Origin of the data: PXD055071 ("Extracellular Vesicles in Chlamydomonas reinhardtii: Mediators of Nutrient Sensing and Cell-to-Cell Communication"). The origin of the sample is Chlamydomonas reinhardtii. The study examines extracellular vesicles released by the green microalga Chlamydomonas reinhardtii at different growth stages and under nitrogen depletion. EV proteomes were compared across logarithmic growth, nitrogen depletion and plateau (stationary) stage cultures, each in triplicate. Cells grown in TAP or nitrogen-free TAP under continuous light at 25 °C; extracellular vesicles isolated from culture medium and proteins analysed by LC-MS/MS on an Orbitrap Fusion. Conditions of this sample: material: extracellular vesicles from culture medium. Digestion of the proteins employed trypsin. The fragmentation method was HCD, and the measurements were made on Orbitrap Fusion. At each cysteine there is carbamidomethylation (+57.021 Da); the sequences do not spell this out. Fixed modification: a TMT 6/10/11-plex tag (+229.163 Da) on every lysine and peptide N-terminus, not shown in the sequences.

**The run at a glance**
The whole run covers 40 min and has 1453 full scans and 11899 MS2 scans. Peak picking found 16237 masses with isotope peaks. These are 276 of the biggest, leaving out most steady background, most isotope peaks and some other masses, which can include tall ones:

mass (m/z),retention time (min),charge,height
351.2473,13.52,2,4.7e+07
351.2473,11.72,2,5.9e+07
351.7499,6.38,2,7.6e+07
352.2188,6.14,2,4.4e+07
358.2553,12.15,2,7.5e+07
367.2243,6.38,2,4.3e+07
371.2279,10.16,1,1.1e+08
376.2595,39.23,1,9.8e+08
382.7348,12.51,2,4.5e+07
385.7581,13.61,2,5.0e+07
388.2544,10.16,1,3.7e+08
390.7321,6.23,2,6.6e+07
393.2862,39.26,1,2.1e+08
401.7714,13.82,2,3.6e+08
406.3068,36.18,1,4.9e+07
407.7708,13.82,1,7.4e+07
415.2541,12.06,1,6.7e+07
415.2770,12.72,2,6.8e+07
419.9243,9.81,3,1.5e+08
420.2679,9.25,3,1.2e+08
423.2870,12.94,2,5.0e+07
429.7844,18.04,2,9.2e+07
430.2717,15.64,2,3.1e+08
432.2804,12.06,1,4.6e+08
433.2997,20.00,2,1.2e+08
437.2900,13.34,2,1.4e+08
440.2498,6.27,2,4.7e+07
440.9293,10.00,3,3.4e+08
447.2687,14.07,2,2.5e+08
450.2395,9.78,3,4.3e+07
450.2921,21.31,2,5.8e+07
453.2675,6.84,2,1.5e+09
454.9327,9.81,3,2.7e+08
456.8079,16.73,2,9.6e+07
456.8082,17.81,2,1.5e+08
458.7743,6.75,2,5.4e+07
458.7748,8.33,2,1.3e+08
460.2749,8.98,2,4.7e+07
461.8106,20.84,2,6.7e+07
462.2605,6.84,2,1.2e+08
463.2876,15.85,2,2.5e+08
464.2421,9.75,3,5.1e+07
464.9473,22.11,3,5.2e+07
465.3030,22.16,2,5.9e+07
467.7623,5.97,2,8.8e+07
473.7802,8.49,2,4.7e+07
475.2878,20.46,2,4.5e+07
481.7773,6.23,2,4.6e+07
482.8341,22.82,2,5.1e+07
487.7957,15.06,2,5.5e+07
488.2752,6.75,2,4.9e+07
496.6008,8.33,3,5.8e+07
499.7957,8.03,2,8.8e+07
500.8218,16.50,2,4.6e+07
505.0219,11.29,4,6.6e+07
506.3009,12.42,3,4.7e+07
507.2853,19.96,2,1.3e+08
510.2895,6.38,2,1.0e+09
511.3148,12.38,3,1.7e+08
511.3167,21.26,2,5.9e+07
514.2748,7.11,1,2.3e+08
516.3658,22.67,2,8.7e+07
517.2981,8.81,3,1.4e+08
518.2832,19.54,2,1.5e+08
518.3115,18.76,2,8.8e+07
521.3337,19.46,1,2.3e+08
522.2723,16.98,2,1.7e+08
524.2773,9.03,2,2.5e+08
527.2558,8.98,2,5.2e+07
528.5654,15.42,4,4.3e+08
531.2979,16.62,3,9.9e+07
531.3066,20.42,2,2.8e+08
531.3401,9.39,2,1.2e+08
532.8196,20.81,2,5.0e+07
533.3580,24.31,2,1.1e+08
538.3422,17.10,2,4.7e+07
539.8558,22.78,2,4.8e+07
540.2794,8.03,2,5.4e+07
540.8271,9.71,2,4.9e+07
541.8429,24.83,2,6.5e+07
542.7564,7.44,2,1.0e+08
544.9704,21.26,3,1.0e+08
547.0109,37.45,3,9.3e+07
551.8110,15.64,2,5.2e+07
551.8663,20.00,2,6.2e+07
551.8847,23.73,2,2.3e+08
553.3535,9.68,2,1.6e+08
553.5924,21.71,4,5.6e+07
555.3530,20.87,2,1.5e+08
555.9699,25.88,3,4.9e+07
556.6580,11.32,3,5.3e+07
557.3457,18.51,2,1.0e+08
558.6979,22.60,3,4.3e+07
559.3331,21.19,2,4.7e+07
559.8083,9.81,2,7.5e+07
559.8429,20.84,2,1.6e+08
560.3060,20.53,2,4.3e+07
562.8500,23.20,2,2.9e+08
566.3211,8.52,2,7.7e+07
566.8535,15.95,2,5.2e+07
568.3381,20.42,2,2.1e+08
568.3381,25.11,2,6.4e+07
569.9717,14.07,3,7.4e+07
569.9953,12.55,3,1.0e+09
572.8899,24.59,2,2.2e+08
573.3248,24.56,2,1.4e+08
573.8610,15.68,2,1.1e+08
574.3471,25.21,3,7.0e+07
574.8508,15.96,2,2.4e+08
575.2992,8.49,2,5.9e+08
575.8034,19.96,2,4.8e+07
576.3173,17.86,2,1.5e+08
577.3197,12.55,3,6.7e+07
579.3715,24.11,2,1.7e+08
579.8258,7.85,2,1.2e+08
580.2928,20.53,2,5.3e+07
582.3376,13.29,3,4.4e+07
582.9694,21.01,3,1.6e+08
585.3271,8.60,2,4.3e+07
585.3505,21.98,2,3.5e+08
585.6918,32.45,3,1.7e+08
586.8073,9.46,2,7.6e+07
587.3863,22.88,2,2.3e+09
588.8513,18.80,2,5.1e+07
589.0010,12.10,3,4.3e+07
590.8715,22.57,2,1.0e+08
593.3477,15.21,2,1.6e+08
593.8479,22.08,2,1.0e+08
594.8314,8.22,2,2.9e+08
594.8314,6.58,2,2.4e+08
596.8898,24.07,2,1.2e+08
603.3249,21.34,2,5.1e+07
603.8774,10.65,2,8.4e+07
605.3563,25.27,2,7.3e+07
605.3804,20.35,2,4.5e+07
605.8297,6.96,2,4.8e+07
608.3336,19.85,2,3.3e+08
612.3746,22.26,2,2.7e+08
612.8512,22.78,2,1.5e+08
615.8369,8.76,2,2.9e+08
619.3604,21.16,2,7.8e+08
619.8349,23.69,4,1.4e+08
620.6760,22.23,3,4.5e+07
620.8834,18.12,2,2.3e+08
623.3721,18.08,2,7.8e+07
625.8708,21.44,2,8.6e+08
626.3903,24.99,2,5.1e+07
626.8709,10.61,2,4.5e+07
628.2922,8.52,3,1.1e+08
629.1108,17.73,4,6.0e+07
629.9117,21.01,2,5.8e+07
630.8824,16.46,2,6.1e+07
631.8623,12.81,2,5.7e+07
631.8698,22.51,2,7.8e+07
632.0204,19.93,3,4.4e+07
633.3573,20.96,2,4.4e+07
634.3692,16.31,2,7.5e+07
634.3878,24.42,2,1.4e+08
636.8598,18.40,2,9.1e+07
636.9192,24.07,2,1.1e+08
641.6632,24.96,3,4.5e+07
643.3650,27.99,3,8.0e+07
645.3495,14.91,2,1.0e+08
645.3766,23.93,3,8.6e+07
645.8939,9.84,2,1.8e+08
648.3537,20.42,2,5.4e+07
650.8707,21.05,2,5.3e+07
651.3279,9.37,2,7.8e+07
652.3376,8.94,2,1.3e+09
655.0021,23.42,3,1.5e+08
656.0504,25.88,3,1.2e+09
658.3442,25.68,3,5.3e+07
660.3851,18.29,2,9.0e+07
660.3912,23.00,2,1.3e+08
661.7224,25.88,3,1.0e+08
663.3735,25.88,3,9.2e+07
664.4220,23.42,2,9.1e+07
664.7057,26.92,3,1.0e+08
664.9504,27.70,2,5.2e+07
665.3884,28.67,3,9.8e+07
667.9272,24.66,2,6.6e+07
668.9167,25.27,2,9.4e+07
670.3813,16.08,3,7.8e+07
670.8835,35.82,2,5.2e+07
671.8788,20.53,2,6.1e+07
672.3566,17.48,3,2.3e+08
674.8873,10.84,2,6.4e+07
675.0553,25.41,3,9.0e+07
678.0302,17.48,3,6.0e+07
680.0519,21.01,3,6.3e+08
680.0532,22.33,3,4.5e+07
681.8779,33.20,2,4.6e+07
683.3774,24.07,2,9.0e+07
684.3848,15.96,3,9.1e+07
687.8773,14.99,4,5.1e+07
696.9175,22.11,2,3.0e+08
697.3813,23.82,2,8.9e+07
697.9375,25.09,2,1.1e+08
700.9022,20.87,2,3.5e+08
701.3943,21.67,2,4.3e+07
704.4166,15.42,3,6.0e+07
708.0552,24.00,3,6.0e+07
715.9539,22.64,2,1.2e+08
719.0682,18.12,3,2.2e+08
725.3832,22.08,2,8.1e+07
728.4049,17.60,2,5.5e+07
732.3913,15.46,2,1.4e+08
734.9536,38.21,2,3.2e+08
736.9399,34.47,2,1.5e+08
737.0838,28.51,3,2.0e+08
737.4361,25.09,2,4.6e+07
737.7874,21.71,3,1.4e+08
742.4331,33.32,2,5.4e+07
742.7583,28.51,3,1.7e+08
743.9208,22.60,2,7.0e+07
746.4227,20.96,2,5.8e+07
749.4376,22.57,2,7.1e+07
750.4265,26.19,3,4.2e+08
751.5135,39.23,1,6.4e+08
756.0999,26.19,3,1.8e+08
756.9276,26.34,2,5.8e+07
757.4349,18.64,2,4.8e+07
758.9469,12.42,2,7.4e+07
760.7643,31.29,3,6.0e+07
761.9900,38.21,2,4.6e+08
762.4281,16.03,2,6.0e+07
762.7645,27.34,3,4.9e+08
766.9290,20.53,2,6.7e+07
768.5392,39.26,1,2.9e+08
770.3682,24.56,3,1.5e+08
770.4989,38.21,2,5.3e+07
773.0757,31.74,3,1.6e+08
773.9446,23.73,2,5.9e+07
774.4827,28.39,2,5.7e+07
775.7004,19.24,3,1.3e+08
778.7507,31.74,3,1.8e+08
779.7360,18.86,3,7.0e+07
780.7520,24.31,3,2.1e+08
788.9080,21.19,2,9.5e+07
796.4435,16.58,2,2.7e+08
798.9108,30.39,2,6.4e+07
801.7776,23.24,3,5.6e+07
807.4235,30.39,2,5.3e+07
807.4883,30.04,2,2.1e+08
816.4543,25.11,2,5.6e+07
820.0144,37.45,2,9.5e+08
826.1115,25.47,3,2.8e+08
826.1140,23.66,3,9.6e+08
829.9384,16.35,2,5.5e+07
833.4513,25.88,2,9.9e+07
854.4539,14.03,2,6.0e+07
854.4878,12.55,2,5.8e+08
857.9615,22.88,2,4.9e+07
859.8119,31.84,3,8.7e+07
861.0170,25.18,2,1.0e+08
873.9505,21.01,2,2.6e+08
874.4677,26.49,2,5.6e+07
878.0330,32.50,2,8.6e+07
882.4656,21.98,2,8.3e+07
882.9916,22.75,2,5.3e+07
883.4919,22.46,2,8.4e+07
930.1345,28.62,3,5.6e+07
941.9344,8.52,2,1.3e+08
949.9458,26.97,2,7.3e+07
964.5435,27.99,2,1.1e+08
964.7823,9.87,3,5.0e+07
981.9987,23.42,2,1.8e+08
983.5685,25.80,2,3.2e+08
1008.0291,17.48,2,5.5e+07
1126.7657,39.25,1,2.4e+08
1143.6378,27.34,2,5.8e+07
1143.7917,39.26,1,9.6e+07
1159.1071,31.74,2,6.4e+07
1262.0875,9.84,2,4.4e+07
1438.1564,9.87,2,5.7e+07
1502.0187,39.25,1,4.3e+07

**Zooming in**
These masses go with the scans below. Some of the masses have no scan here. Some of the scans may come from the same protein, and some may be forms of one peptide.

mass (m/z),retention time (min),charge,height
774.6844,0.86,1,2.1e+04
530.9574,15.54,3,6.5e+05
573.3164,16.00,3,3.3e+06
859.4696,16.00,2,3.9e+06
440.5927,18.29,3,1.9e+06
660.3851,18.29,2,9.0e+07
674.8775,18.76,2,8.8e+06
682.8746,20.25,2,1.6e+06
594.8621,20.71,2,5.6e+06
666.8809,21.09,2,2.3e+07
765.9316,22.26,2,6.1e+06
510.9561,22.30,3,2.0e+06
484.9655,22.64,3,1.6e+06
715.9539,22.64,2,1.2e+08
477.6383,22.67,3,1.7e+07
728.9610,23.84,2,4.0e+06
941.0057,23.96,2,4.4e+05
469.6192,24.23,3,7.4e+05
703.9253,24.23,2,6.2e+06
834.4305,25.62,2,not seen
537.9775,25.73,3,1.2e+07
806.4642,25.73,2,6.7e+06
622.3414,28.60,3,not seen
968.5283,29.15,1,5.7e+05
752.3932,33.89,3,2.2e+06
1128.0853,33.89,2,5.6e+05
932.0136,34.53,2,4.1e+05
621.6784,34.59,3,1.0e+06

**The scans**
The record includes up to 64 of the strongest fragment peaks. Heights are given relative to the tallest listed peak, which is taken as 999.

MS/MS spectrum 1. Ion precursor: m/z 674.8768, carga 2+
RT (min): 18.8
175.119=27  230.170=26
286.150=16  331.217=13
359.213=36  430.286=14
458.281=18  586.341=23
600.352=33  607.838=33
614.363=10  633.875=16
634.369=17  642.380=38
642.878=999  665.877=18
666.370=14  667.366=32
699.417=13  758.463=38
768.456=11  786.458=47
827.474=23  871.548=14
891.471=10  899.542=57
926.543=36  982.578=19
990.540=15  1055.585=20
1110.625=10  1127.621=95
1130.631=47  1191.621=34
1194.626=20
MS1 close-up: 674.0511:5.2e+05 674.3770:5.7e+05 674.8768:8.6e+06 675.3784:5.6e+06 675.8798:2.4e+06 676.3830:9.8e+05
Identified fragments: y(1) (175.119), y(7) (891.471), y(8) (990.540), b(1) (359.213), b(2) (458.281), b(3) (586.341), b(5) (786.458), b(6) (899.542), y(2)-NH3 (286.150), y(6)-CH4SO (699.417), y(7)-CH4SO (827.474), y(8)-CH4SO (926.543), b(7)-CH4SO (982.578), a(1) (331.217), a(2) (430.286), a(5) (758.463), a(6) (871.548), precursor-CH4SO^2 (642.878), precursor-H2O^2 (665.877), precursor-NH3^2 (666.370), tag ion (230.170)
Hits:
#1 EVQSILM[+15.9949]QR (prob. 0.99)

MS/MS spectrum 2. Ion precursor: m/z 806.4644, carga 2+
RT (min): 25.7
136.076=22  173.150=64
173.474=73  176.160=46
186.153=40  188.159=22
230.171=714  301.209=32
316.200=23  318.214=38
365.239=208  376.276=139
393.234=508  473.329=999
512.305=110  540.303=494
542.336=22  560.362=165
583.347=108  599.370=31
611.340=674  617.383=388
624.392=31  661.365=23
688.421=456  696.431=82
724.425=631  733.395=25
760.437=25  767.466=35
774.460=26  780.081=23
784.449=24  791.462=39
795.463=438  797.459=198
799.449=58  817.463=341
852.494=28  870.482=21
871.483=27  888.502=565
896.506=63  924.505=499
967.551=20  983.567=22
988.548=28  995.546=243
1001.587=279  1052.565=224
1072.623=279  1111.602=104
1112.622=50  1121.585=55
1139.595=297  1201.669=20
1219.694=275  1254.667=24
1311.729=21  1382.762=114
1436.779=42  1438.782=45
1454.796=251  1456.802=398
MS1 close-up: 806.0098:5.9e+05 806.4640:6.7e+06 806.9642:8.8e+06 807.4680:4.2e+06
Identified fragments: y(1) (376.276), y(2) (473.329), y(3) (560.362), y(4) (617.383), y(5) (688.421), y(6) (817.463), y(7) (888.502), y(8) (1001.587), y(9) (1072.623), y(10) (1219.694), b(1) (393.234), b(2) (540.303), b(3) (611.340), b(4) (724.425), b(5) (795.463), b(6) (924.505), b(7) (995.546), b(8) (1052.565), b(9) (1139.595), y(4)-H2O (599.370), y(6)-H2O (799.449), y(7)-NH3 (871.483), y(8)-H2O (983.567), b(9)-H2O (1121.585), a(1) (365.239), a(2) (512.305), a(3) (583.347), a(4) (696.431), a(5) (767.466), a(6) (896.506), a(7) (967.551), a(9) (1111.602), precursor-H2O^2 (797.459), Y immonium (136.076), tag ion (230.171)
Hits:
#1 YFALAEAGSPK (prob. 0.99)

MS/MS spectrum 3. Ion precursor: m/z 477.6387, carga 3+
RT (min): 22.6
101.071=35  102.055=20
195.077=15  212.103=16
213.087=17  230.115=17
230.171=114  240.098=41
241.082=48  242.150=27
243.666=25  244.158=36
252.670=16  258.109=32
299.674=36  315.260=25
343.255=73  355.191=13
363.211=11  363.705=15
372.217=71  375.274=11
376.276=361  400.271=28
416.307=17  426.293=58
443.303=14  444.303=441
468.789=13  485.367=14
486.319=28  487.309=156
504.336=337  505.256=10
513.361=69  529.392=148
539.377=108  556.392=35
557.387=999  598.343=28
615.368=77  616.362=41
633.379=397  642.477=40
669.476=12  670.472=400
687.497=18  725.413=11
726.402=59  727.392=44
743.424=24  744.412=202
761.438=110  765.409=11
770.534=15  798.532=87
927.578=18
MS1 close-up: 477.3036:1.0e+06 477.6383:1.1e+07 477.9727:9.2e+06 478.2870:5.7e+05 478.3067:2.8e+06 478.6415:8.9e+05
Identified fragments: y(1) (376.276), y(2) (504.336), y(2)^2 (252.670), y(3) (633.379), y(4) (761.438), b(1) (343.255), b(2) (444.303), b(3) (557.387), b(4) (670.472), b(5) (798.532), b(6) (927.578), y(2)-NH3 (487.309), y(2)-NH3^2 (244.158), y(3)-H2O (615.368), y(4)-H2O (743.424), y(4)-NH3 (744.412), y(4)-H2O^2 (372.217), b(2)-H2O (426.293), b(3)-H2O (539.377), a(1) (315.260), a(2) (416.307), a(3) (529.392), a(4) (642.477), a(5) (770.534), internal-QE-CO (230.115), internal-QE-H2O (240.098), internal-IQ (242.150), internal-QE (258.109), Q immonium (101.071), E immonium (102.055), tag ion (230.171)
Hits:
#1 LTIIQEQK (prob. 0.99)

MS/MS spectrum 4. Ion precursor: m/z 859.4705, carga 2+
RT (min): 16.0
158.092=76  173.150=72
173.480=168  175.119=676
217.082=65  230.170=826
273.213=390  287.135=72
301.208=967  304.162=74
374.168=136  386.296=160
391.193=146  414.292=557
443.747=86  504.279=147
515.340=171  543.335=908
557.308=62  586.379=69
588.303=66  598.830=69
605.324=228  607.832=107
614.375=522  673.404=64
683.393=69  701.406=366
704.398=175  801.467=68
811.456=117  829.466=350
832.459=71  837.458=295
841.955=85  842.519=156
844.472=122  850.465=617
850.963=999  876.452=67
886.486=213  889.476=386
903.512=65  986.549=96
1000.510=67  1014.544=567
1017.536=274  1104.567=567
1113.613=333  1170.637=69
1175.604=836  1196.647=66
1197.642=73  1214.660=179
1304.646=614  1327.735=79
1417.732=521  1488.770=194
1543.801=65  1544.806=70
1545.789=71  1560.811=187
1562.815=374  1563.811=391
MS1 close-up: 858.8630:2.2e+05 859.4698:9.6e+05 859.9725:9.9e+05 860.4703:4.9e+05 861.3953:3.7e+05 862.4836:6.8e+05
Identified fragments: y(1) (175.119), y(2) (304.162), y(3) (391.193), y(4) (504.279), y(5) (605.324), y(6) (704.398), y(7) (832.459), y(8) (889.476), y(9) (1017.536), y(10) (1104.567), y(11) (1175.604), y(11)^2 (588.303), y(12) (1304.646), y(13) (1417.732), b(1) (301.208), b(2) (414.292), b(3) (543.335), b(4) (614.375), b(5) (701.406), b(6) (829.466), b(7) (886.486), b(8) (1014.544), b(9) (1113.613), b(10) (1214.660), b(11) (1327.735), y(1)-NH3 (158.092), y(2)-NH3 (287.135), y(3)-NH3 (374.168), y(9)-NH3 (1000.510), b(5)-H2O (683.393), b(6)-H2O (811.456), b(10)-H2O (1196.647), b(10)-NH3 (1197.642), a(1) (273.213), a(2) (386.296), a(3) (515.340), a(4) (586.379), a(6) (801.467), a(8) (986.549), precursor-H2O^2 (850.465), precursor-NH3^2 (850.963), internal-SE (217.082), tag ion (230.170)
Hits:
#1 ALEASQGQVTLSER (prob. 0.99)

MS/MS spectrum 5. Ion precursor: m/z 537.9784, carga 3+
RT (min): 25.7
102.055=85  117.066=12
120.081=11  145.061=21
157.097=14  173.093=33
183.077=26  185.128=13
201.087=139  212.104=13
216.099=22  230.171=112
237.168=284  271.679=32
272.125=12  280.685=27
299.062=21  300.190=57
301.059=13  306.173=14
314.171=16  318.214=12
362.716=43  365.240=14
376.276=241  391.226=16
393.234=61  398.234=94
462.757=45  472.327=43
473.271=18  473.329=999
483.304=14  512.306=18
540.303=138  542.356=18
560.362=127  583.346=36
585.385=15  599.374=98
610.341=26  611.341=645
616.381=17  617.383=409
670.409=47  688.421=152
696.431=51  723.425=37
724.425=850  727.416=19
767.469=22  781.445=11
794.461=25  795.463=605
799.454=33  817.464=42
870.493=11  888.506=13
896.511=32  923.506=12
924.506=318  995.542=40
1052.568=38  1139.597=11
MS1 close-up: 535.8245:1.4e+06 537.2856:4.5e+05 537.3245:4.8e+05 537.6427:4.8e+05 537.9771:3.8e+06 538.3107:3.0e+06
The same neutral mass as scan 2, in a different charge state and at about the same time. Recurring here: that scan's b(9), y(1), y(2), y(3), y(4), y(5), y(6) and y(7).
Identified fragments: y(1) (376.276), y(2) (473.329), y(2)^2 (237.168), y(3) (560.362), y(3)^2 (280.685), y(4) (617.383), y(5) (688.421), y(6) (817.464), y(7) (888.506), b(1) (393.234), b(2) (540.303), b(3) (611.341), b(4) (724.425), b(5) (795.463), b(6) (924.506), b(7) (995.542), b(8) (1052.568), b(9) (1139.597), y(3)-H2O (542.356), y(3)-H2O^2 (271.679), y(4)-H2O (599.374), y(4)-H2O^2 (300.190), y(5)-H2O (670.409), y(6)-H2O (799.454), y(7)-H2O (870.493), a(1) (365.240), a(2) (512.306), a(3) (583.346), a(4) (696.431), a(5) (767.469), a(6) (896.511), internal-GS-CO (117.066), internal-GS (145.061), internal-AE-CO (173.093), internal-AE-H2O (183.077), internal-AL (185.128), internal-AE (201.087), internal-AGS (216.099), internal-AEA (272.125), internal-LAE (314.171), E immonium (102.055), F immonium (120.081), tag ion (230.171)
Hits:
#1 YFALAEAGSPK (prob. 0.99)

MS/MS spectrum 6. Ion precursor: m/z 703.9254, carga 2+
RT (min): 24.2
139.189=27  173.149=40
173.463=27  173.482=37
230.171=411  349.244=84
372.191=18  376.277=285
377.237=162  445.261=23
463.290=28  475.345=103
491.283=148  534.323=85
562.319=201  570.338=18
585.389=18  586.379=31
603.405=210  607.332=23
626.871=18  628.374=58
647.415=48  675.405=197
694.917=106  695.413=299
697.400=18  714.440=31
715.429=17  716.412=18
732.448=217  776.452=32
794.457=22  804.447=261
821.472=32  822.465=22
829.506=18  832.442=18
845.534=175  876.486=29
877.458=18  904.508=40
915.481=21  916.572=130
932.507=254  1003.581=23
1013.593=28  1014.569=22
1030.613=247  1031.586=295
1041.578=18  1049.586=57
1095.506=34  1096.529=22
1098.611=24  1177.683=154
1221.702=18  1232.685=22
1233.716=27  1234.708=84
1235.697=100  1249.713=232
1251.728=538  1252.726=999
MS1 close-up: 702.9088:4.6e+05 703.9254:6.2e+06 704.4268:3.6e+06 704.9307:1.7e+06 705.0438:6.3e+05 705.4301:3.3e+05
Identified fragments: y(1) (376.277), y(2) (475.345), y(3) (603.405), y(4) (732.448), y(5) (845.534), y(6) (916.572), y(7) (1030.613), b(1) (377.237), b(2) (491.283), b(3) (562.319), b(4) (675.405), b(5) (804.447), b(6) (932.507), y(3)-NH3 (586.379), y(4)-H2O (714.440), y(7)-NH3 (1013.593), b(6)-NH3 (915.481), a(1) (349.244), a(2) (463.290), a(3) (534.323), a(5) (776.452), a(6) (904.508), precursor-H2O^2 (694.917), precursor-NH3^2 (695.413), tag ion (230.171)
Hits:
#1 FNALEQVK (prob. 0.99)

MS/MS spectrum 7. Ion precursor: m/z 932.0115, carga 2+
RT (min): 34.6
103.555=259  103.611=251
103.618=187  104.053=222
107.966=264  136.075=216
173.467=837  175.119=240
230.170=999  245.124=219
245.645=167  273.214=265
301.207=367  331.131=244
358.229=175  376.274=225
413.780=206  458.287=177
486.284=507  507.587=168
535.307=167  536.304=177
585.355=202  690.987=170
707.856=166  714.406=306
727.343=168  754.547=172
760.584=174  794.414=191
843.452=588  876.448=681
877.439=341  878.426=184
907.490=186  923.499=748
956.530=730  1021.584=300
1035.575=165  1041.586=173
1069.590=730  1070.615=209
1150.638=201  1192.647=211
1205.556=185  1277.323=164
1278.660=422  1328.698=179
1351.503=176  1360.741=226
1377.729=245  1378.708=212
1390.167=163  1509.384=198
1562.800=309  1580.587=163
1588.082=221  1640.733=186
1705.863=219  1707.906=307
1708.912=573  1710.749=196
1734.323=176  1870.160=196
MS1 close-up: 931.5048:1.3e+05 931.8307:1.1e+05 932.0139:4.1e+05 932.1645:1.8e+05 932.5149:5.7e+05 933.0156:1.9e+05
Identified fragments: y(1) (175.119), y(6) (794.414), y(7) (907.490), y(10) (1278.660), y(11) (1377.729), y(13) (1562.800), b(1) (301.207), b(2) (358.229), b(3) (486.284), b(4) (585.355), b(5) (714.406), b(6) (843.452), b(7) (956.530), b(8) (1069.590), b(10) (1360.741), y(2)-NH3 (245.124), a(1) (273.214), a(3) (458.287), precursor-NH3^2 (923.499), Y immonium (136.075), tag ion (230.170)
Hits:
#1 AGQVEELLYQLQSR (prob. 0.99)

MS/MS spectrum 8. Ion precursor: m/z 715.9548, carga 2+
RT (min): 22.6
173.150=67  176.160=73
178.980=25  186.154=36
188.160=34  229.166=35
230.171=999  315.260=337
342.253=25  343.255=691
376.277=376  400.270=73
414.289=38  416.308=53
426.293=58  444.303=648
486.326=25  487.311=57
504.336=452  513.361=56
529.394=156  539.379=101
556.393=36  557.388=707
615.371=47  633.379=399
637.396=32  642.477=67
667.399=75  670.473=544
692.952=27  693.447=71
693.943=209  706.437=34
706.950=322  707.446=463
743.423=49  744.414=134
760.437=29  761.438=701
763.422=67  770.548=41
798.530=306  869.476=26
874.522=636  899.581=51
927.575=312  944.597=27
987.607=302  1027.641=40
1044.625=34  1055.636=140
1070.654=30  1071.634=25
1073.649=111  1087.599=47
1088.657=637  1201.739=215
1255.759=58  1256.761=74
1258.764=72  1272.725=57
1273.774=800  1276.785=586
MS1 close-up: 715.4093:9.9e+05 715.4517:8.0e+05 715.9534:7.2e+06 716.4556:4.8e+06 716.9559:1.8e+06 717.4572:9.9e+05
Same neutral mass as scan 3, in a different charge state and at about the same time. The peaks in common include that scan's b(3), b(4), b(5), b(6), y(1), y(2), y(3) and y(4).
Identified fragments: y(1) (376.277), y(2) (504.336), y(3) (633.379), y(4) (761.438), y(5) (874.522), y(6) (987.607), y(7) (1088.657), b(1) (343.255), b(2) (444.303), b(3) (557.388), b(4) (670.473), b(5) (798.530), b(6) (927.575), b(7) (1055.636), y(2)-H2O (486.326), y(2)-NH3 (487.311), y(3)-H2O (615.371), y(4)-H2O (743.423), y(4)-NH3 (744.414), y(7)-H2O (1070.654), y(7)-NH3 (1071.634), b(2)-H2O (426.293), b(3)-H2O (539.379), a(1) (315.260), a(2) (416.308), a(3) (529.394), a(4) (642.477), a(6) (899.581), a(7) (1027.641), precursor-H2O^2 (706.950), precursor-NH3^2 (707.446), tag ion (230.171)
Hits:
#1 LTIIQEQK (prob. 0.99)

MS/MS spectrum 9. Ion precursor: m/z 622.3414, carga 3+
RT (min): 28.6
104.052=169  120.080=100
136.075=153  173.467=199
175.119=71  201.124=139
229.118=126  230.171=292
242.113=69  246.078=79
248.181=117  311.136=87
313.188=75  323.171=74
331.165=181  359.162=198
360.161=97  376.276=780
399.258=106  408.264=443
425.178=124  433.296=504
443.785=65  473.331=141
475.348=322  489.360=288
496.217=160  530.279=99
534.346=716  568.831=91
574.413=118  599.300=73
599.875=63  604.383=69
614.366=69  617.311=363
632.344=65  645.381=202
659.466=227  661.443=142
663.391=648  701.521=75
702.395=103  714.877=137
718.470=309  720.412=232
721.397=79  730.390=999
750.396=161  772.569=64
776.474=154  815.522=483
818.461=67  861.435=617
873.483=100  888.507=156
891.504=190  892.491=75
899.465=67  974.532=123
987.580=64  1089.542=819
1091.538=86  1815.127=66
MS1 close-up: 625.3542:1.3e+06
Identified fragments: y(1) (376.276), y(2) (433.296), y(3) (534.346), y(4) (663.391), y(5) (776.474), y(6) (891.504), b(3) (530.279), b(4) (617.311), b(5) (730.390), b(6) (861.435), b(7) (974.532), b(8) (1089.542), y(4)-H2O (645.381), y(6)-H2O (873.483), b(4)-H2O (599.300), internal-SI (201.124), internal-LD (229.118), internal-MLD (360.161), M immonium (104.052), tag ion (230.171)
Hits:
#1 ANDSIMLDIETGK (prob. 0.99)

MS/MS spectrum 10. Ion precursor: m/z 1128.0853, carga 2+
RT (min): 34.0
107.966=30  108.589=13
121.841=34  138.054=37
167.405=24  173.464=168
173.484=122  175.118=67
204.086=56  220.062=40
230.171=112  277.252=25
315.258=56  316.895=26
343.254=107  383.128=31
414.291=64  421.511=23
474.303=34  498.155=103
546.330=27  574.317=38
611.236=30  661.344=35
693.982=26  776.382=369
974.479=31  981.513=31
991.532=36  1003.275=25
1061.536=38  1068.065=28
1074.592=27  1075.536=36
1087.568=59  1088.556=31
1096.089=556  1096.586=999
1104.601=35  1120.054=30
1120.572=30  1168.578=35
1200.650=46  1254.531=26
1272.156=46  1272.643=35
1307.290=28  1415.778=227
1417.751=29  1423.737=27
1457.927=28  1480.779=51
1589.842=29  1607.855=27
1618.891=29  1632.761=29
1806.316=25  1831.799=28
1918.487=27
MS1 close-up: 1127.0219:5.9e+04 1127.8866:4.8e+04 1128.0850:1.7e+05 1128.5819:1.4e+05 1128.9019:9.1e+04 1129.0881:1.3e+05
Identified fragments: y(1) (175.118), b(1) (343.254), b(2) (414.291), b(3) (574.317), b(4) (661.344), b(5) (776.382), b(7) (974.479), b(8) (1087.568), b(9) (1200.650), y(10)-CH4SO (1104.601), y(13)-CH4SO (1415.778), a(1) (315.258), a(3) (546.330), precursor-CH4SO^2 (1096.089), tag ion (230.171), precursor-CH4SO^2+i (1096.586)
Hits:
#1 LACSDPTLLGITYLM[+15.9949]ADR (prob. 0.99)

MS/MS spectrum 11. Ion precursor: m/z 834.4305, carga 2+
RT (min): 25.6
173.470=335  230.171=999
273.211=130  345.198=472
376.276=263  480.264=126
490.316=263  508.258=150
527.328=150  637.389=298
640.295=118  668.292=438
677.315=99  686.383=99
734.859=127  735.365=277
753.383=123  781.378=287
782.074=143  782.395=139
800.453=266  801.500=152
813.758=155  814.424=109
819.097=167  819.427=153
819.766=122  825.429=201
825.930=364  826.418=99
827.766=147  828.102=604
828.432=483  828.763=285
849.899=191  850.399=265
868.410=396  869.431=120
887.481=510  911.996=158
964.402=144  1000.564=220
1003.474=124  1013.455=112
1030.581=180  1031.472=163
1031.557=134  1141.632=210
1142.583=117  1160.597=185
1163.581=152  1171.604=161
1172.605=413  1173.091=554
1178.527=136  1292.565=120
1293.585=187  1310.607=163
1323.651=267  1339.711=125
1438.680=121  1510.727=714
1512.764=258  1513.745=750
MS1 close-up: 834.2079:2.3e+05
Identified fragments: y(1) (376.276), y(2) (490.316), y(3) (637.389), y(4) (800.453), y(5) (887.481), y(6) (1000.564), y(7) (1160.597), y(8) (1323.651), b(1) (345.198), b(2) (508.258), b(3) (668.292), b(4) (781.378), b(5) (868.410), b(6) (1031.472), b(7) (1178.527), b(8) (1292.565), y(7)-H2O (1142.583), b(5)-H2O (850.399), b(6)-H2O (1013.455), a(2) (480.264), a(3) (640.295), a(4) (753.383), a(6) (1003.474), precursor-H2O^2 (825.429), precursor-NH3^2 (825.930), tag ion (230.171)
Hits:
#1 DYCLSYFNK (prob. 0.99)

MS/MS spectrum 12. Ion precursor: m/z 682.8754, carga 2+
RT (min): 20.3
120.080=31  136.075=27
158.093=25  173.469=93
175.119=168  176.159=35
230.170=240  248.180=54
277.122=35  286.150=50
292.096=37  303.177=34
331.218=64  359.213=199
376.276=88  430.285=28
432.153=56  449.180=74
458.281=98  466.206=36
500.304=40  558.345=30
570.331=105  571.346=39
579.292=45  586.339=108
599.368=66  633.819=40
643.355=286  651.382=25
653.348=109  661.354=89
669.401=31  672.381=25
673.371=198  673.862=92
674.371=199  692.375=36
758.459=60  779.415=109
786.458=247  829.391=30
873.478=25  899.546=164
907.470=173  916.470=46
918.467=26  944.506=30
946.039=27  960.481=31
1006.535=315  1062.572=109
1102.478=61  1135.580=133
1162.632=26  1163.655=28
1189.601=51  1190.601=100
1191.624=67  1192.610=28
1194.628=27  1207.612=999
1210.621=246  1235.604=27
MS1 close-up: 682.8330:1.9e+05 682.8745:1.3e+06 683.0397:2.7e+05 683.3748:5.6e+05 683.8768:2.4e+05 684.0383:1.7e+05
Against scan 1, this peptide measures about 16.00 Da heavier. Recurring here: that scan's b(1), b(2), b(3), b(5), b(6) and y(1). Moved by the same mass: that scan's y(7) to 907.470, y(8) to 1006.535.
Identified fragments: y(1) (175.119), y(2) (303.177), y(3) (466.206), y(4) (579.292), y(5) (692.375), y(6) (779.415), y(7) (907.470), y(8) (1006.535), b(1) (359.213), b(2) (458.281), b(3) (586.339), b(4) (673.371), b(5) (786.458), b(6) (899.546), b(7) (1062.572), y(1)-NH3 (158.093), y(2)-NH3 (286.150), y(3)-NH3 (449.180), a(1) (331.218), a(2) (430.285), a(3) (558.345), a(5) (758.459), precursor-H2O^2 (673.862), internal-LM[+31.9898] (277.122), internal-M[+31.9898]Q (292.096), tag ion (230.170)
Hits:
#1 EVQSILM[+31.9898]QR (prob. 0.90)

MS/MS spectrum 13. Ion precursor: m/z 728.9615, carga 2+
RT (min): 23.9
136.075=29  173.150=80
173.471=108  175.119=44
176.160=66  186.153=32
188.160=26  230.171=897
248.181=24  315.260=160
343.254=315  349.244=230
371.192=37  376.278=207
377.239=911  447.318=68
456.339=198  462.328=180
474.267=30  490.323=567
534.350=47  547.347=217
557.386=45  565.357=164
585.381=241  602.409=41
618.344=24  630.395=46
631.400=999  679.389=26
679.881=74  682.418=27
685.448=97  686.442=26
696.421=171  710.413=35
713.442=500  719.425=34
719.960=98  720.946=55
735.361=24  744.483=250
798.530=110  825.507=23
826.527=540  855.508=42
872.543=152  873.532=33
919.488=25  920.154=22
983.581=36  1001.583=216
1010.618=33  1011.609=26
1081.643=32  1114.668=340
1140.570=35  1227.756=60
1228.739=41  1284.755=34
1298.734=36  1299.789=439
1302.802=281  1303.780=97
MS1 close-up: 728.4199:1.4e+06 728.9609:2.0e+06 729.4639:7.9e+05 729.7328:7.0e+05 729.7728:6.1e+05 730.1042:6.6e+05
Identified fragments: y(1) (376.278), y(2) (447.318), y(3) (534.350), y(4) (631.400), y(5) (744.483), y(6) (872.543), y(7) (1001.583), y(8) (1114.668), b(1) (343.254), b(2) (456.339), b(3) (585.381), b(4) (713.442), b(5) (826.527), b(7) (1010.618), b(8) (1081.643), y(6)-NH3 (855.508), y(7)-H2O (983.581), b(4)-NH3 (696.421), a(1) (315.260), a(3) (557.386), a(4) (685.448), a(5) (798.530), precursor-H2O^2 (719.960), internal-IEQ (371.192), tag ion (230.171)
Hits:
#1 IIEQLPSAK (prob. 0.99)

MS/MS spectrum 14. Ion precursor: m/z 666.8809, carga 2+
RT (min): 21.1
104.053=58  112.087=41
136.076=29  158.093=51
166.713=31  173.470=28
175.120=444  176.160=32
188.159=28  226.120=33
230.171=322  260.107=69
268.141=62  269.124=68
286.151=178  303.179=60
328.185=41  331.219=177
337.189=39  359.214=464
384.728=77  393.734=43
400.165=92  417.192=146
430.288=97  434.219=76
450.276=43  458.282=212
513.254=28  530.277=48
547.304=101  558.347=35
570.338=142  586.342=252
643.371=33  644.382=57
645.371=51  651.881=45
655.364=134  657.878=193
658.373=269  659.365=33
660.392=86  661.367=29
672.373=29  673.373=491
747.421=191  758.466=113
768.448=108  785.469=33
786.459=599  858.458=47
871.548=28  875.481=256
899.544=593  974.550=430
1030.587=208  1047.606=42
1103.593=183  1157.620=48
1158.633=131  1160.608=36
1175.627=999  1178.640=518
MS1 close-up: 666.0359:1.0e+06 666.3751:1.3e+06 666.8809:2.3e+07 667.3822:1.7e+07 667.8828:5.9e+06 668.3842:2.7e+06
Compared with scan 1, the neutral mass is about 15.99 Da lighter. Recurring here: that scan's b(1), b(2), b(3), b(5), b(6) and y(1). Moved by the same mass: scan 1's y(7) to 875.481, y(8) to 974.550.
Identified fragments: y(1) (175.120), y(2) (303.179), y(3) (434.219), y(4) (547.304), y(5) (660.392), y(6) (747.421), y(7) (875.481), y(8) (974.550), b(1) (359.214), b(2) (458.282), b(3) (586.342), b(4) (673.373), b(5) (786.459), b(6) (899.544), b(7) (1030.587), b(8) (1158.633), y(1)-NH3 (158.093), y(2)-NH3 (286.151), y(3)-NH3 (417.192), y(4)-NH3 (530.277), y(7)-NH3 (858.458), b(4)-H2O (655.364), b(5)-H2O (768.448), a(1) (331.219), a(2) (430.288), a(3) (558.347), a(5) (758.466), a(6) (871.548), precursor-H2O^2 (657.878), precursor-NH3^2 (658.373), internal-MQ (260.107), M immonium (104.053), R-NH3 immonium (112.087), tag ion (230.171)
Hits:
#1 EVQSILMQR (prob. 0.99)

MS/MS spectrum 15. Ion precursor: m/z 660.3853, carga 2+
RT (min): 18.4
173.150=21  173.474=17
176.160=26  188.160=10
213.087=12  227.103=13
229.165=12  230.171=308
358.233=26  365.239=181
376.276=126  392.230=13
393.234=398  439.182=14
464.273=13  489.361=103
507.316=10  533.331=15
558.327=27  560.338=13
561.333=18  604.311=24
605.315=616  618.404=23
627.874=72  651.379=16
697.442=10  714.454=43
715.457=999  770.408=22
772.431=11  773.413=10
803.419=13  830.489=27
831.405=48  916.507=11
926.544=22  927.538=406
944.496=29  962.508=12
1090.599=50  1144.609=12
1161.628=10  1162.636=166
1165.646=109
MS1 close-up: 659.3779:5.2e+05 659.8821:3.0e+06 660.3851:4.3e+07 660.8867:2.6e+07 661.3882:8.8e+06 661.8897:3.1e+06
Identified fragments: y(1) (376.276), y(2) (489.361), y(3) (618.404), y(4) (715.457), y(4)^2 (358.233), y(5) (830.489), y(6) (927.538), y(6)^2 (464.273), b(1) (393.234), b(3) (605.315), b(5) (831.405), b(6) (944.496), y(4)-H2O (697.442), a(1) (365.239), a(5) (803.419), precursor-H2O^2 (651.379), internal-PD (213.087), internal-PE (227.103), internal-PDPE (439.182), tag ion (230.171)
Hits:
#1 YPDPEIK (prob. 0.99)

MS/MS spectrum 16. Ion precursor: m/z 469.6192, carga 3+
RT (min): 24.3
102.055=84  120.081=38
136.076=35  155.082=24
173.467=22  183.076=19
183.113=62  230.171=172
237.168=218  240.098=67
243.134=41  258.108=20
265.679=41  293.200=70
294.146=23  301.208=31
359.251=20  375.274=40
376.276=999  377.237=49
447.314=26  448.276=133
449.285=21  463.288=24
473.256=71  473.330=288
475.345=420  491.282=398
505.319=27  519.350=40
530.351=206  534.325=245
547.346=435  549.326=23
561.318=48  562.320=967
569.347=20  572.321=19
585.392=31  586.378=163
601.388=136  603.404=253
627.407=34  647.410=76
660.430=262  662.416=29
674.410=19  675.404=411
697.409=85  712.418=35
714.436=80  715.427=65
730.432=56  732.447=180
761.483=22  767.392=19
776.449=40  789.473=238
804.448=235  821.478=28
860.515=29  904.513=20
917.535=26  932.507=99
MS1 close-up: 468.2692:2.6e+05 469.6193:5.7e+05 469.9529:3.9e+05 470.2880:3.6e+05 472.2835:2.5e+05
The same neutral mass as scan 6, at another charge and at about the same time. Shared peaks include scan 6's b(3), b(4), b(5), b(6), y(1), y(2), y(3) and y(4).
Identified fragments: y(1) (376.276), y(2) (475.345), y(3) (603.404), y(4) (732.447), b(1) (377.237), b(2) (491.282), b(3) (562.320), b(4) (675.404), b(5) (804.448), b(6) (932.507), y(1)-NH3 (359.251), y(3)-H2O (585.392), y(3)-NH3 (586.378), y(4)-H2O (714.436), a(2) (463.288), a(3) (534.325), a(4) (647.410), a(5) (776.449), a(6) (904.513), internal-EQ-H2O (240.098), internal-LE (243.134), internal-EQ (258.108), E immonium (102.055), F immonium (120.081), tag ion (230.171)
Hits:
#1 FNALEQVK (prob. 0.99)

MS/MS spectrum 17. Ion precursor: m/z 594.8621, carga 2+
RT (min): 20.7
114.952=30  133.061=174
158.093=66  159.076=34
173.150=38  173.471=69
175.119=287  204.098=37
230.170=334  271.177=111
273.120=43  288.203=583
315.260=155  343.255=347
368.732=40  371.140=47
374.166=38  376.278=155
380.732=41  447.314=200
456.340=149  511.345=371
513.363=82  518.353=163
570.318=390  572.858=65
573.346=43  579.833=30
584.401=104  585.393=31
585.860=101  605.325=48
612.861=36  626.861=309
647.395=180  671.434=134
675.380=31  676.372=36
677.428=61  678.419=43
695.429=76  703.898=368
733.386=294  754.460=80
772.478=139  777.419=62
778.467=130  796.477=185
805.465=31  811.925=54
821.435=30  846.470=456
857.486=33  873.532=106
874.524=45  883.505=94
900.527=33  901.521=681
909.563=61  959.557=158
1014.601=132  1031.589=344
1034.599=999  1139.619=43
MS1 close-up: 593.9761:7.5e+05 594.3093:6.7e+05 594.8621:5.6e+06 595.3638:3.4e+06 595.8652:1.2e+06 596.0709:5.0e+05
Identified fragments: y(1) (175.119), y(2) (288.203), y(5) (605.325), y(7) (733.386), y(8) (846.470), b(1) (343.255), b(2) (456.340), b(3) (513.363), b(4) (584.401), b(5) (671.434), b(6) (772.478), b(7) (901.521), b(8) (1014.601), y(1)-NH3 (158.093), y(2)-NH3 (271.177), b(6)-H2O (754.460), b(7)-H2O (883.505), a(1) (315.260), a(7) (873.532), precursor-H2O^2 (585.860), internal-AS (159.076), tag ion (230.170)
Hits:
#1 LLGASTELR (prob. 0.99)

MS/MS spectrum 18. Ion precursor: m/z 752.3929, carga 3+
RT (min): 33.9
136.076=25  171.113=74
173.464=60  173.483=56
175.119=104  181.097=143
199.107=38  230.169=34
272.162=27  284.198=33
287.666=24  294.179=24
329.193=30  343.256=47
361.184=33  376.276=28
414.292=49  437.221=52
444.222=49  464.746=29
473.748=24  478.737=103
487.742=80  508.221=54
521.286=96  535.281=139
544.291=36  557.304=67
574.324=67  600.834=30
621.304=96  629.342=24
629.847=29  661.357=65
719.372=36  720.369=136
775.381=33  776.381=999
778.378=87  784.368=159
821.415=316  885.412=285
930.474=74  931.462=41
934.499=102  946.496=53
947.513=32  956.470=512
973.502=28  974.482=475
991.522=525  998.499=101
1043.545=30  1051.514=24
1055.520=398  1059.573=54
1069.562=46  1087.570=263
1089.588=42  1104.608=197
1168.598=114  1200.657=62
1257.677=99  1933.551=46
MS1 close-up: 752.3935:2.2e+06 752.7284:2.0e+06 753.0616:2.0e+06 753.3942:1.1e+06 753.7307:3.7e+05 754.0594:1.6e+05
Same neutral mass as scan 10, in a different charge state and at about the same time. Recurring here: scan 10's b(2), b(3), b(4), b(5), b(7), b(8), b(9) and y(1).
Identified fragments: y(1) (175.119), y(3) (361.184), y(3)^2 (181.097), y(4) (508.221), y(5) (621.304), y(6) (784.368), y(7) (885.412), y(8) (998.499), y(9) (1055.520), y(10) (1168.598), b(1) (343.256), b(2) (414.292), b(3) (574.324), b(4) (661.357), b(5) (776.381), b(7) (974.482), b(8) (1087.570), b(9) (1200.657), b(10) (1257.677), y(4)-CH4SO (444.222), y(5)-CH4SO (557.304), y(6)-CH4SO (720.369), y(7)-CH4SO (821.415), y(8)-CH4SO (934.499), y(9)-CH4SO (991.522), y(10)-CH4SO (1104.608), b(7)-H2O (956.470), b(8)-H2O (1069.562), a(8) (1059.573), internal-LG (171.113), internal-PT (199.107), internal-GIT (272.162), internal-LLG (284.198), Y immonium (136.076), tag ion (230.169)
Hits:
#1 LACSDPTLLGITYLM[+15.9949]ADR (prob. 0.99)

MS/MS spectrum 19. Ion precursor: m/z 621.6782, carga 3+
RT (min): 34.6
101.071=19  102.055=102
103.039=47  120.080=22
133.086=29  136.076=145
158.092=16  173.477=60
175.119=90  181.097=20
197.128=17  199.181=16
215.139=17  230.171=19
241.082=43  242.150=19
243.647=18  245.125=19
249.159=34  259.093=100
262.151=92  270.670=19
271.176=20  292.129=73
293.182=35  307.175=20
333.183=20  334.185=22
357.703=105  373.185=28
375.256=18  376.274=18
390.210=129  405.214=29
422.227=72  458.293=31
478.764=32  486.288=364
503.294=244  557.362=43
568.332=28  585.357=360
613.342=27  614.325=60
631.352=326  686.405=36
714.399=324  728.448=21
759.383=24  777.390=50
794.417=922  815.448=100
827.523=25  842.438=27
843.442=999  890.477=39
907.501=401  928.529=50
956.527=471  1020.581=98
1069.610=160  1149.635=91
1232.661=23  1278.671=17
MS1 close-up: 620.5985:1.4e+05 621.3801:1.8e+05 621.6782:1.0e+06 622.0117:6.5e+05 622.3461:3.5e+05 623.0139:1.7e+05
The same neutral mass as scan 7, at another charge and at about the same time. The peaks in common include scan 7's b(5), b(6), b(7), b(8), y(1), y(6), y(7) and y(10).
Identified fragments: y(1) (175.119), y(2) (262.151), y(3) (390.210), y(4) (503.294), y(5) (631.352), y(6) (794.417), y(7) (907.501), y(8) (1020.581), y(9) (1149.635), y(10) (1278.671), b(3) (486.288), b(4) (585.357), b(5) (714.399), b(6) (843.442), b(7) (956.527), b(8) (1069.610), y(1)-NH3 (158.092), y(2)-NH3 (245.125), y(3)-NH3 (373.185), y(5)-H2O (613.342), y(5)-NH3 (614.325), y(5)-H2O^2 (307.175), y(6)-NH3 (777.390), y(7)-NH3 (890.477), b(4)-NH3 (568.332), a(3) (458.293), a(4) (557.362), a(5) (686.405), a(6) (815.448), a(7) (928.529), internal-EE-H2O (241.082), internal-QL (242.150), internal-EE (259.093), internal-YQ (292.129), internal-LYQ (405.214), Q immonium (101.071), E immonium (102.055), Y immonium (136.076), tag ion (230.171)
Hits:
#1 AGQVEELLYQLQSR (prob. 0.99)

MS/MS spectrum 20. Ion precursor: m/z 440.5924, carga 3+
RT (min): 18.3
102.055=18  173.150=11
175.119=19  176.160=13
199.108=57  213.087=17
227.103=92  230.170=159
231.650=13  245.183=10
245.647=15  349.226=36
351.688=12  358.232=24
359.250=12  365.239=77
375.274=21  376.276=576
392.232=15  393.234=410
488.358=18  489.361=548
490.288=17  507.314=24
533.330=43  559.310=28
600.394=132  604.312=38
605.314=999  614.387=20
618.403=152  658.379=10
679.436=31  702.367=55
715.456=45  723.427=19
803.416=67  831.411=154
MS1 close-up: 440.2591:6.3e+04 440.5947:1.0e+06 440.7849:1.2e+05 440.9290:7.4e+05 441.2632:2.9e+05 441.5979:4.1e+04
The same neutral mass as scan 15, at another charge and at about the same time. Recurring here: that scan's b(1), b(3), b(5), y(1), y(2), y(3), y(4) and y(4)^2.
Identified fragments: y(1) (376.276), y(2) (489.361), y(2)^2 (245.183), y(3) (618.403), y(4) (715.456), y(4)^2 (358.232), b(1) (393.234), b(2) (490.288), b(3) (605.314), b(4) (702.367), b(5) (831.411), y(1)-NH3 (359.250), y(3)-H2O (600.394), y(4)-H2O^2 (349.226), a(1) (365.239), a(5) (803.416), internal-PE-CO (199.108), internal-PD (213.087), internal-PE (227.103), E immonium (102.055), tag ion (230.170)
Hits:
#1 YPDPEIK (prob. 0.99)

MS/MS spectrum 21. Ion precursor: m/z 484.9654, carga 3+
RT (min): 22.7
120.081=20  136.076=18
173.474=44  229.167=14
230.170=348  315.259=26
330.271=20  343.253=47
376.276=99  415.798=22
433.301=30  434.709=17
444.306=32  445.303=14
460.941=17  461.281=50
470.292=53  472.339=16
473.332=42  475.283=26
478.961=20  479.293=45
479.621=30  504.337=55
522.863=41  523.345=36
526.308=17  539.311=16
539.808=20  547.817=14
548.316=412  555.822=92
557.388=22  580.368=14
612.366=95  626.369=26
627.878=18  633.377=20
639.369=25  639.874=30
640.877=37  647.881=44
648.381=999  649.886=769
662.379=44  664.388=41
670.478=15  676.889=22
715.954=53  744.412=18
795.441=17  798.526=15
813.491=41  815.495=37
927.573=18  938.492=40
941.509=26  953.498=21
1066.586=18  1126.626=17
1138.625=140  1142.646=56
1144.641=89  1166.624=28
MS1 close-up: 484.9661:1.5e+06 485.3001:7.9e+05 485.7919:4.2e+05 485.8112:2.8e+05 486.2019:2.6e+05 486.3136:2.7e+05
Identified fragments: y(1) (376.276), y(2) (504.337), y(7)^2 (555.822), b(1) (343.253), b(2) (444.306), b(3) (557.388), b(4) (670.478), b(5) (798.526), a(1) (315.259), precursor-H2O^3 (478.961), precursor-NH3^3 (479.293), tag ion (230.170)
Hits:
#1 LTIIQEQK with a sodium ion in place of a proton (+21.982 Da); the site is not settled (prob. 0.40)

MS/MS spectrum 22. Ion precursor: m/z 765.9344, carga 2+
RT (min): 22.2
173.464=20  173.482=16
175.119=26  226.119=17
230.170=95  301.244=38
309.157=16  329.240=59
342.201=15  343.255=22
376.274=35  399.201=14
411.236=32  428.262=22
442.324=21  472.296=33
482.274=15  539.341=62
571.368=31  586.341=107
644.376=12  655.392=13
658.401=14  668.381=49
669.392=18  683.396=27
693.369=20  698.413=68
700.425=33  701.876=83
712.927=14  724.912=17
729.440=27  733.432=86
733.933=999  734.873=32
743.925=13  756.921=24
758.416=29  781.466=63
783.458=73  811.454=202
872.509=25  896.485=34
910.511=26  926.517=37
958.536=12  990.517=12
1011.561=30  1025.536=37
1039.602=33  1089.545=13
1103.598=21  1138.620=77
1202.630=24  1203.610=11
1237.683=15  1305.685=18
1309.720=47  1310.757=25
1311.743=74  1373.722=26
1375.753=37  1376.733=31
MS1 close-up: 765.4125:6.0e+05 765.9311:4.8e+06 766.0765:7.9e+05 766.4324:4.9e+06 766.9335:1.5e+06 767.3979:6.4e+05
Identified fragments: y(1) (175.119), y(4) (428.262), y(6) (655.392), y(10) (1089.545), y(11) (1202.630), b(1) (329.240), b(2) (442.324), b(3) (571.368), b(4) (658.401), b(5) (729.440), b(7) (990.517), b(8) (1103.598), y(4)-NH3 (411.236), y(10)-CH4SO (1025.536), y(11)-CH4SO (1138.620), b(7)-CH4SO (926.517), b(8)-CH4SO (1039.602), a(1) (301.244), precursor-CH4SO^2 (733.933), precursor-H2O^2 (756.921), tag ion (230.170)
Hits:
#1 VLESAM[+15.9949]NLPGVR (prob. 0.90)

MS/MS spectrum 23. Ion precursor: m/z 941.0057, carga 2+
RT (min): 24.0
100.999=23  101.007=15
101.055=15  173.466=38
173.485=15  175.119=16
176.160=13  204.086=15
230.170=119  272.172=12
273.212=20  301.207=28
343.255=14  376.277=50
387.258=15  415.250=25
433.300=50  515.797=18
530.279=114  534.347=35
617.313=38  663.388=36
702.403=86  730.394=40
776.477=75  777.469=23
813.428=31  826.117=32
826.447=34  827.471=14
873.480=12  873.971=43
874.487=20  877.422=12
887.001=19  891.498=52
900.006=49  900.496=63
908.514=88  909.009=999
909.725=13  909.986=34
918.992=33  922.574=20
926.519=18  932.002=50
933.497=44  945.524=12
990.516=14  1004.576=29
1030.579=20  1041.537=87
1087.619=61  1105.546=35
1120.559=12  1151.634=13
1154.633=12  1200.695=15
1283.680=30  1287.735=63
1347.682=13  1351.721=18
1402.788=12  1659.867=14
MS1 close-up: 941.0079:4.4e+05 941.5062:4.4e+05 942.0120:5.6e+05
Against scan 9, the neutral mass is about 15.99 Da heavier. Recurring here: that scan's b(4), b(5), y(1), y(2), y(3), y(4), y(5) and y(6). Moved by the same mass: scan 9's b(6) to 877.422, b(7) to 990.516, b(8) to 1105.546.
Identified fragments: y(1) (376.277), y(2) (433.300), y(3) (534.347), y(4) (663.388), y(5) (776.477), y(6) (891.498), y(7) (1004.576), y(8) (1151.634), y(10) (1351.721), b(1) (301.207), b(2) (415.250), b(3) (530.279), b(4) (617.313), b(5) (730.394), b(6) (877.422), b(7) (990.516), b(8) (1105.546), b(10) (1347.682), y(6)-H2O (873.480), y(6)-NH3 (874.487), y(8)-CH4SO (1087.619), y(10)-CH4SO (1287.735), b(6)-CH4SO (813.428), b(7)-CH4SO (926.519), b(9)-CH4SO (1154.633), b(10)-CH4SO (1283.680), a(1) (273.212), a(2) (387.258), a(5) (702.403), precursor-CH4SO^2 (909.009), precursor-H2O^2 (932.002), tag ion (230.170)
Hits:
#1 ANDSIM[+15.9949]LDIETGK (prob. 0.99)

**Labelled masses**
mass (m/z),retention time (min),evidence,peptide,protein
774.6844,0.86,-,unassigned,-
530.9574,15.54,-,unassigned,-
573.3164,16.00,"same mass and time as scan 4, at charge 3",ALEASQGQVTLSER,KAP
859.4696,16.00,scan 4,ALEASQGQVTLSER,KAP
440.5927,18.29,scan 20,YPDPEIK,40S ribosomal protein S4 (A8IMP6)
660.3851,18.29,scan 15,YPDPEIK,40S ribosomal protein S4 (A8IMP6)
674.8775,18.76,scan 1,EVQSILM[+15.9949]QR,40S ribosomal protein S4 (A8IMP6)
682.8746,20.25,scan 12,EVQSILM[+31.9898]QR,40S ribosomal protein S4 (A8IMP6)
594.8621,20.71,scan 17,LLGASTELR,Peptidase M43 pregnancy-associated plasma-A domain-containing protein (A0A2K3E848)
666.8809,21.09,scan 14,EVQSILMQR,40S ribosomal protein S4 (A8IMP6)
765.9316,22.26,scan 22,VLESAM[+15.9949]NLPGVR,Uncharacterized protein (A0A2K3DN83)
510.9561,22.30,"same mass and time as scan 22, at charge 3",VLESAM[+15.9949]NLPGVR,Uncharacterized protein (A0A2K3DN83)
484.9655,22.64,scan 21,"LTIIQEQK, carrying a sodium ion in place of a proton (+21.982 Da) at an undetermined site (only a guess)","40S ribosomal protein S4 (A8IMP6), if the peptide is right"
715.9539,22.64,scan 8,LTIIQEQK,40S ribosomal protein S4 (A8IMP6)
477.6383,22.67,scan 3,LTIIQEQK,40S ribosomal protein S4 (A8IMP6)
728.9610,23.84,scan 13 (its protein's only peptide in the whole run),IIEQLPSAK,DNA endonuclease I-CreI (P05725) (rests on one peptide)
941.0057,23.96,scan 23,ANDSIM[+15.9949]LDIETGK,40S ribosomal protein S4 (A8IMP6)
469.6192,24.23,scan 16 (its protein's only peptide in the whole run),FNALEQVK,psbE (rests on one peptide)
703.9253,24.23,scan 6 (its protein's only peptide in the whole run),FNALEQVK,psbE (rests on one peptide)
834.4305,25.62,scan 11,DYCLSYFNK,Peptidase M43 pregnancy-associated plasma-A domain-containing protein (A0A2K3E848)
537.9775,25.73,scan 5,YFALAEAGSPK,Uncharacterized protein (A0A2K3DN83)
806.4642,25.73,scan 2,YFALAEAGSPK,Uncharacterized protein (A0A2K3DN83)
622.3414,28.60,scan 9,ANDSIMLDIETGK,40S ribosomal protein S4 (A8IMP6)
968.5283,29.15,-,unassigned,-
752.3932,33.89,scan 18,LACSDPTLLGITYLM[+15.9949]ADR,Uncharacterized protein (A0A2K3DN83)
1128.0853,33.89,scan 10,LACSDPTLLGITYLM[+15.9949]ADR,Uncharacterized protein (A0A2K3DN83)
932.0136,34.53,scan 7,AGQVEELLYQLQSR,KAP
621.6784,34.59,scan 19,AGQVEELLYQLQSR,KAP

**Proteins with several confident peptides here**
- Scans 1, 3, 8, 9, 12, 14, 15, 20 and 23: 4 peptides of 40S ribosomal protein S4 (CHLRE_06g308250v5, A8IMP6). These scans cover residues 60-68, 149-168 and 246-253 of its 261 residues. Scan 21 may belong here too.
- Scans 2, 5, 10, 18 and 22: 3 peptides of Uncharacterized protein (CHLRE_06g268800v5, A0A2K3DN83). These scans cover residues 307-324, 624-635 and 1058-1068 of its 1355 residues.
- Scans 4, 7 and 19: 2 peptides of Kinesin associated protein (KAP, Q5G8B9). These scans cover residues 81-94 and 325-338 of its 847 residues.
- Scans 11 and 17: 2 peptides of Peptidase M43 pregnancy-associated plasma-A domain-containing protein (CHLRE_01g051300v5, A0A2K3E848). These scans cover residues 282-290 and 584-592 of its 988 residues.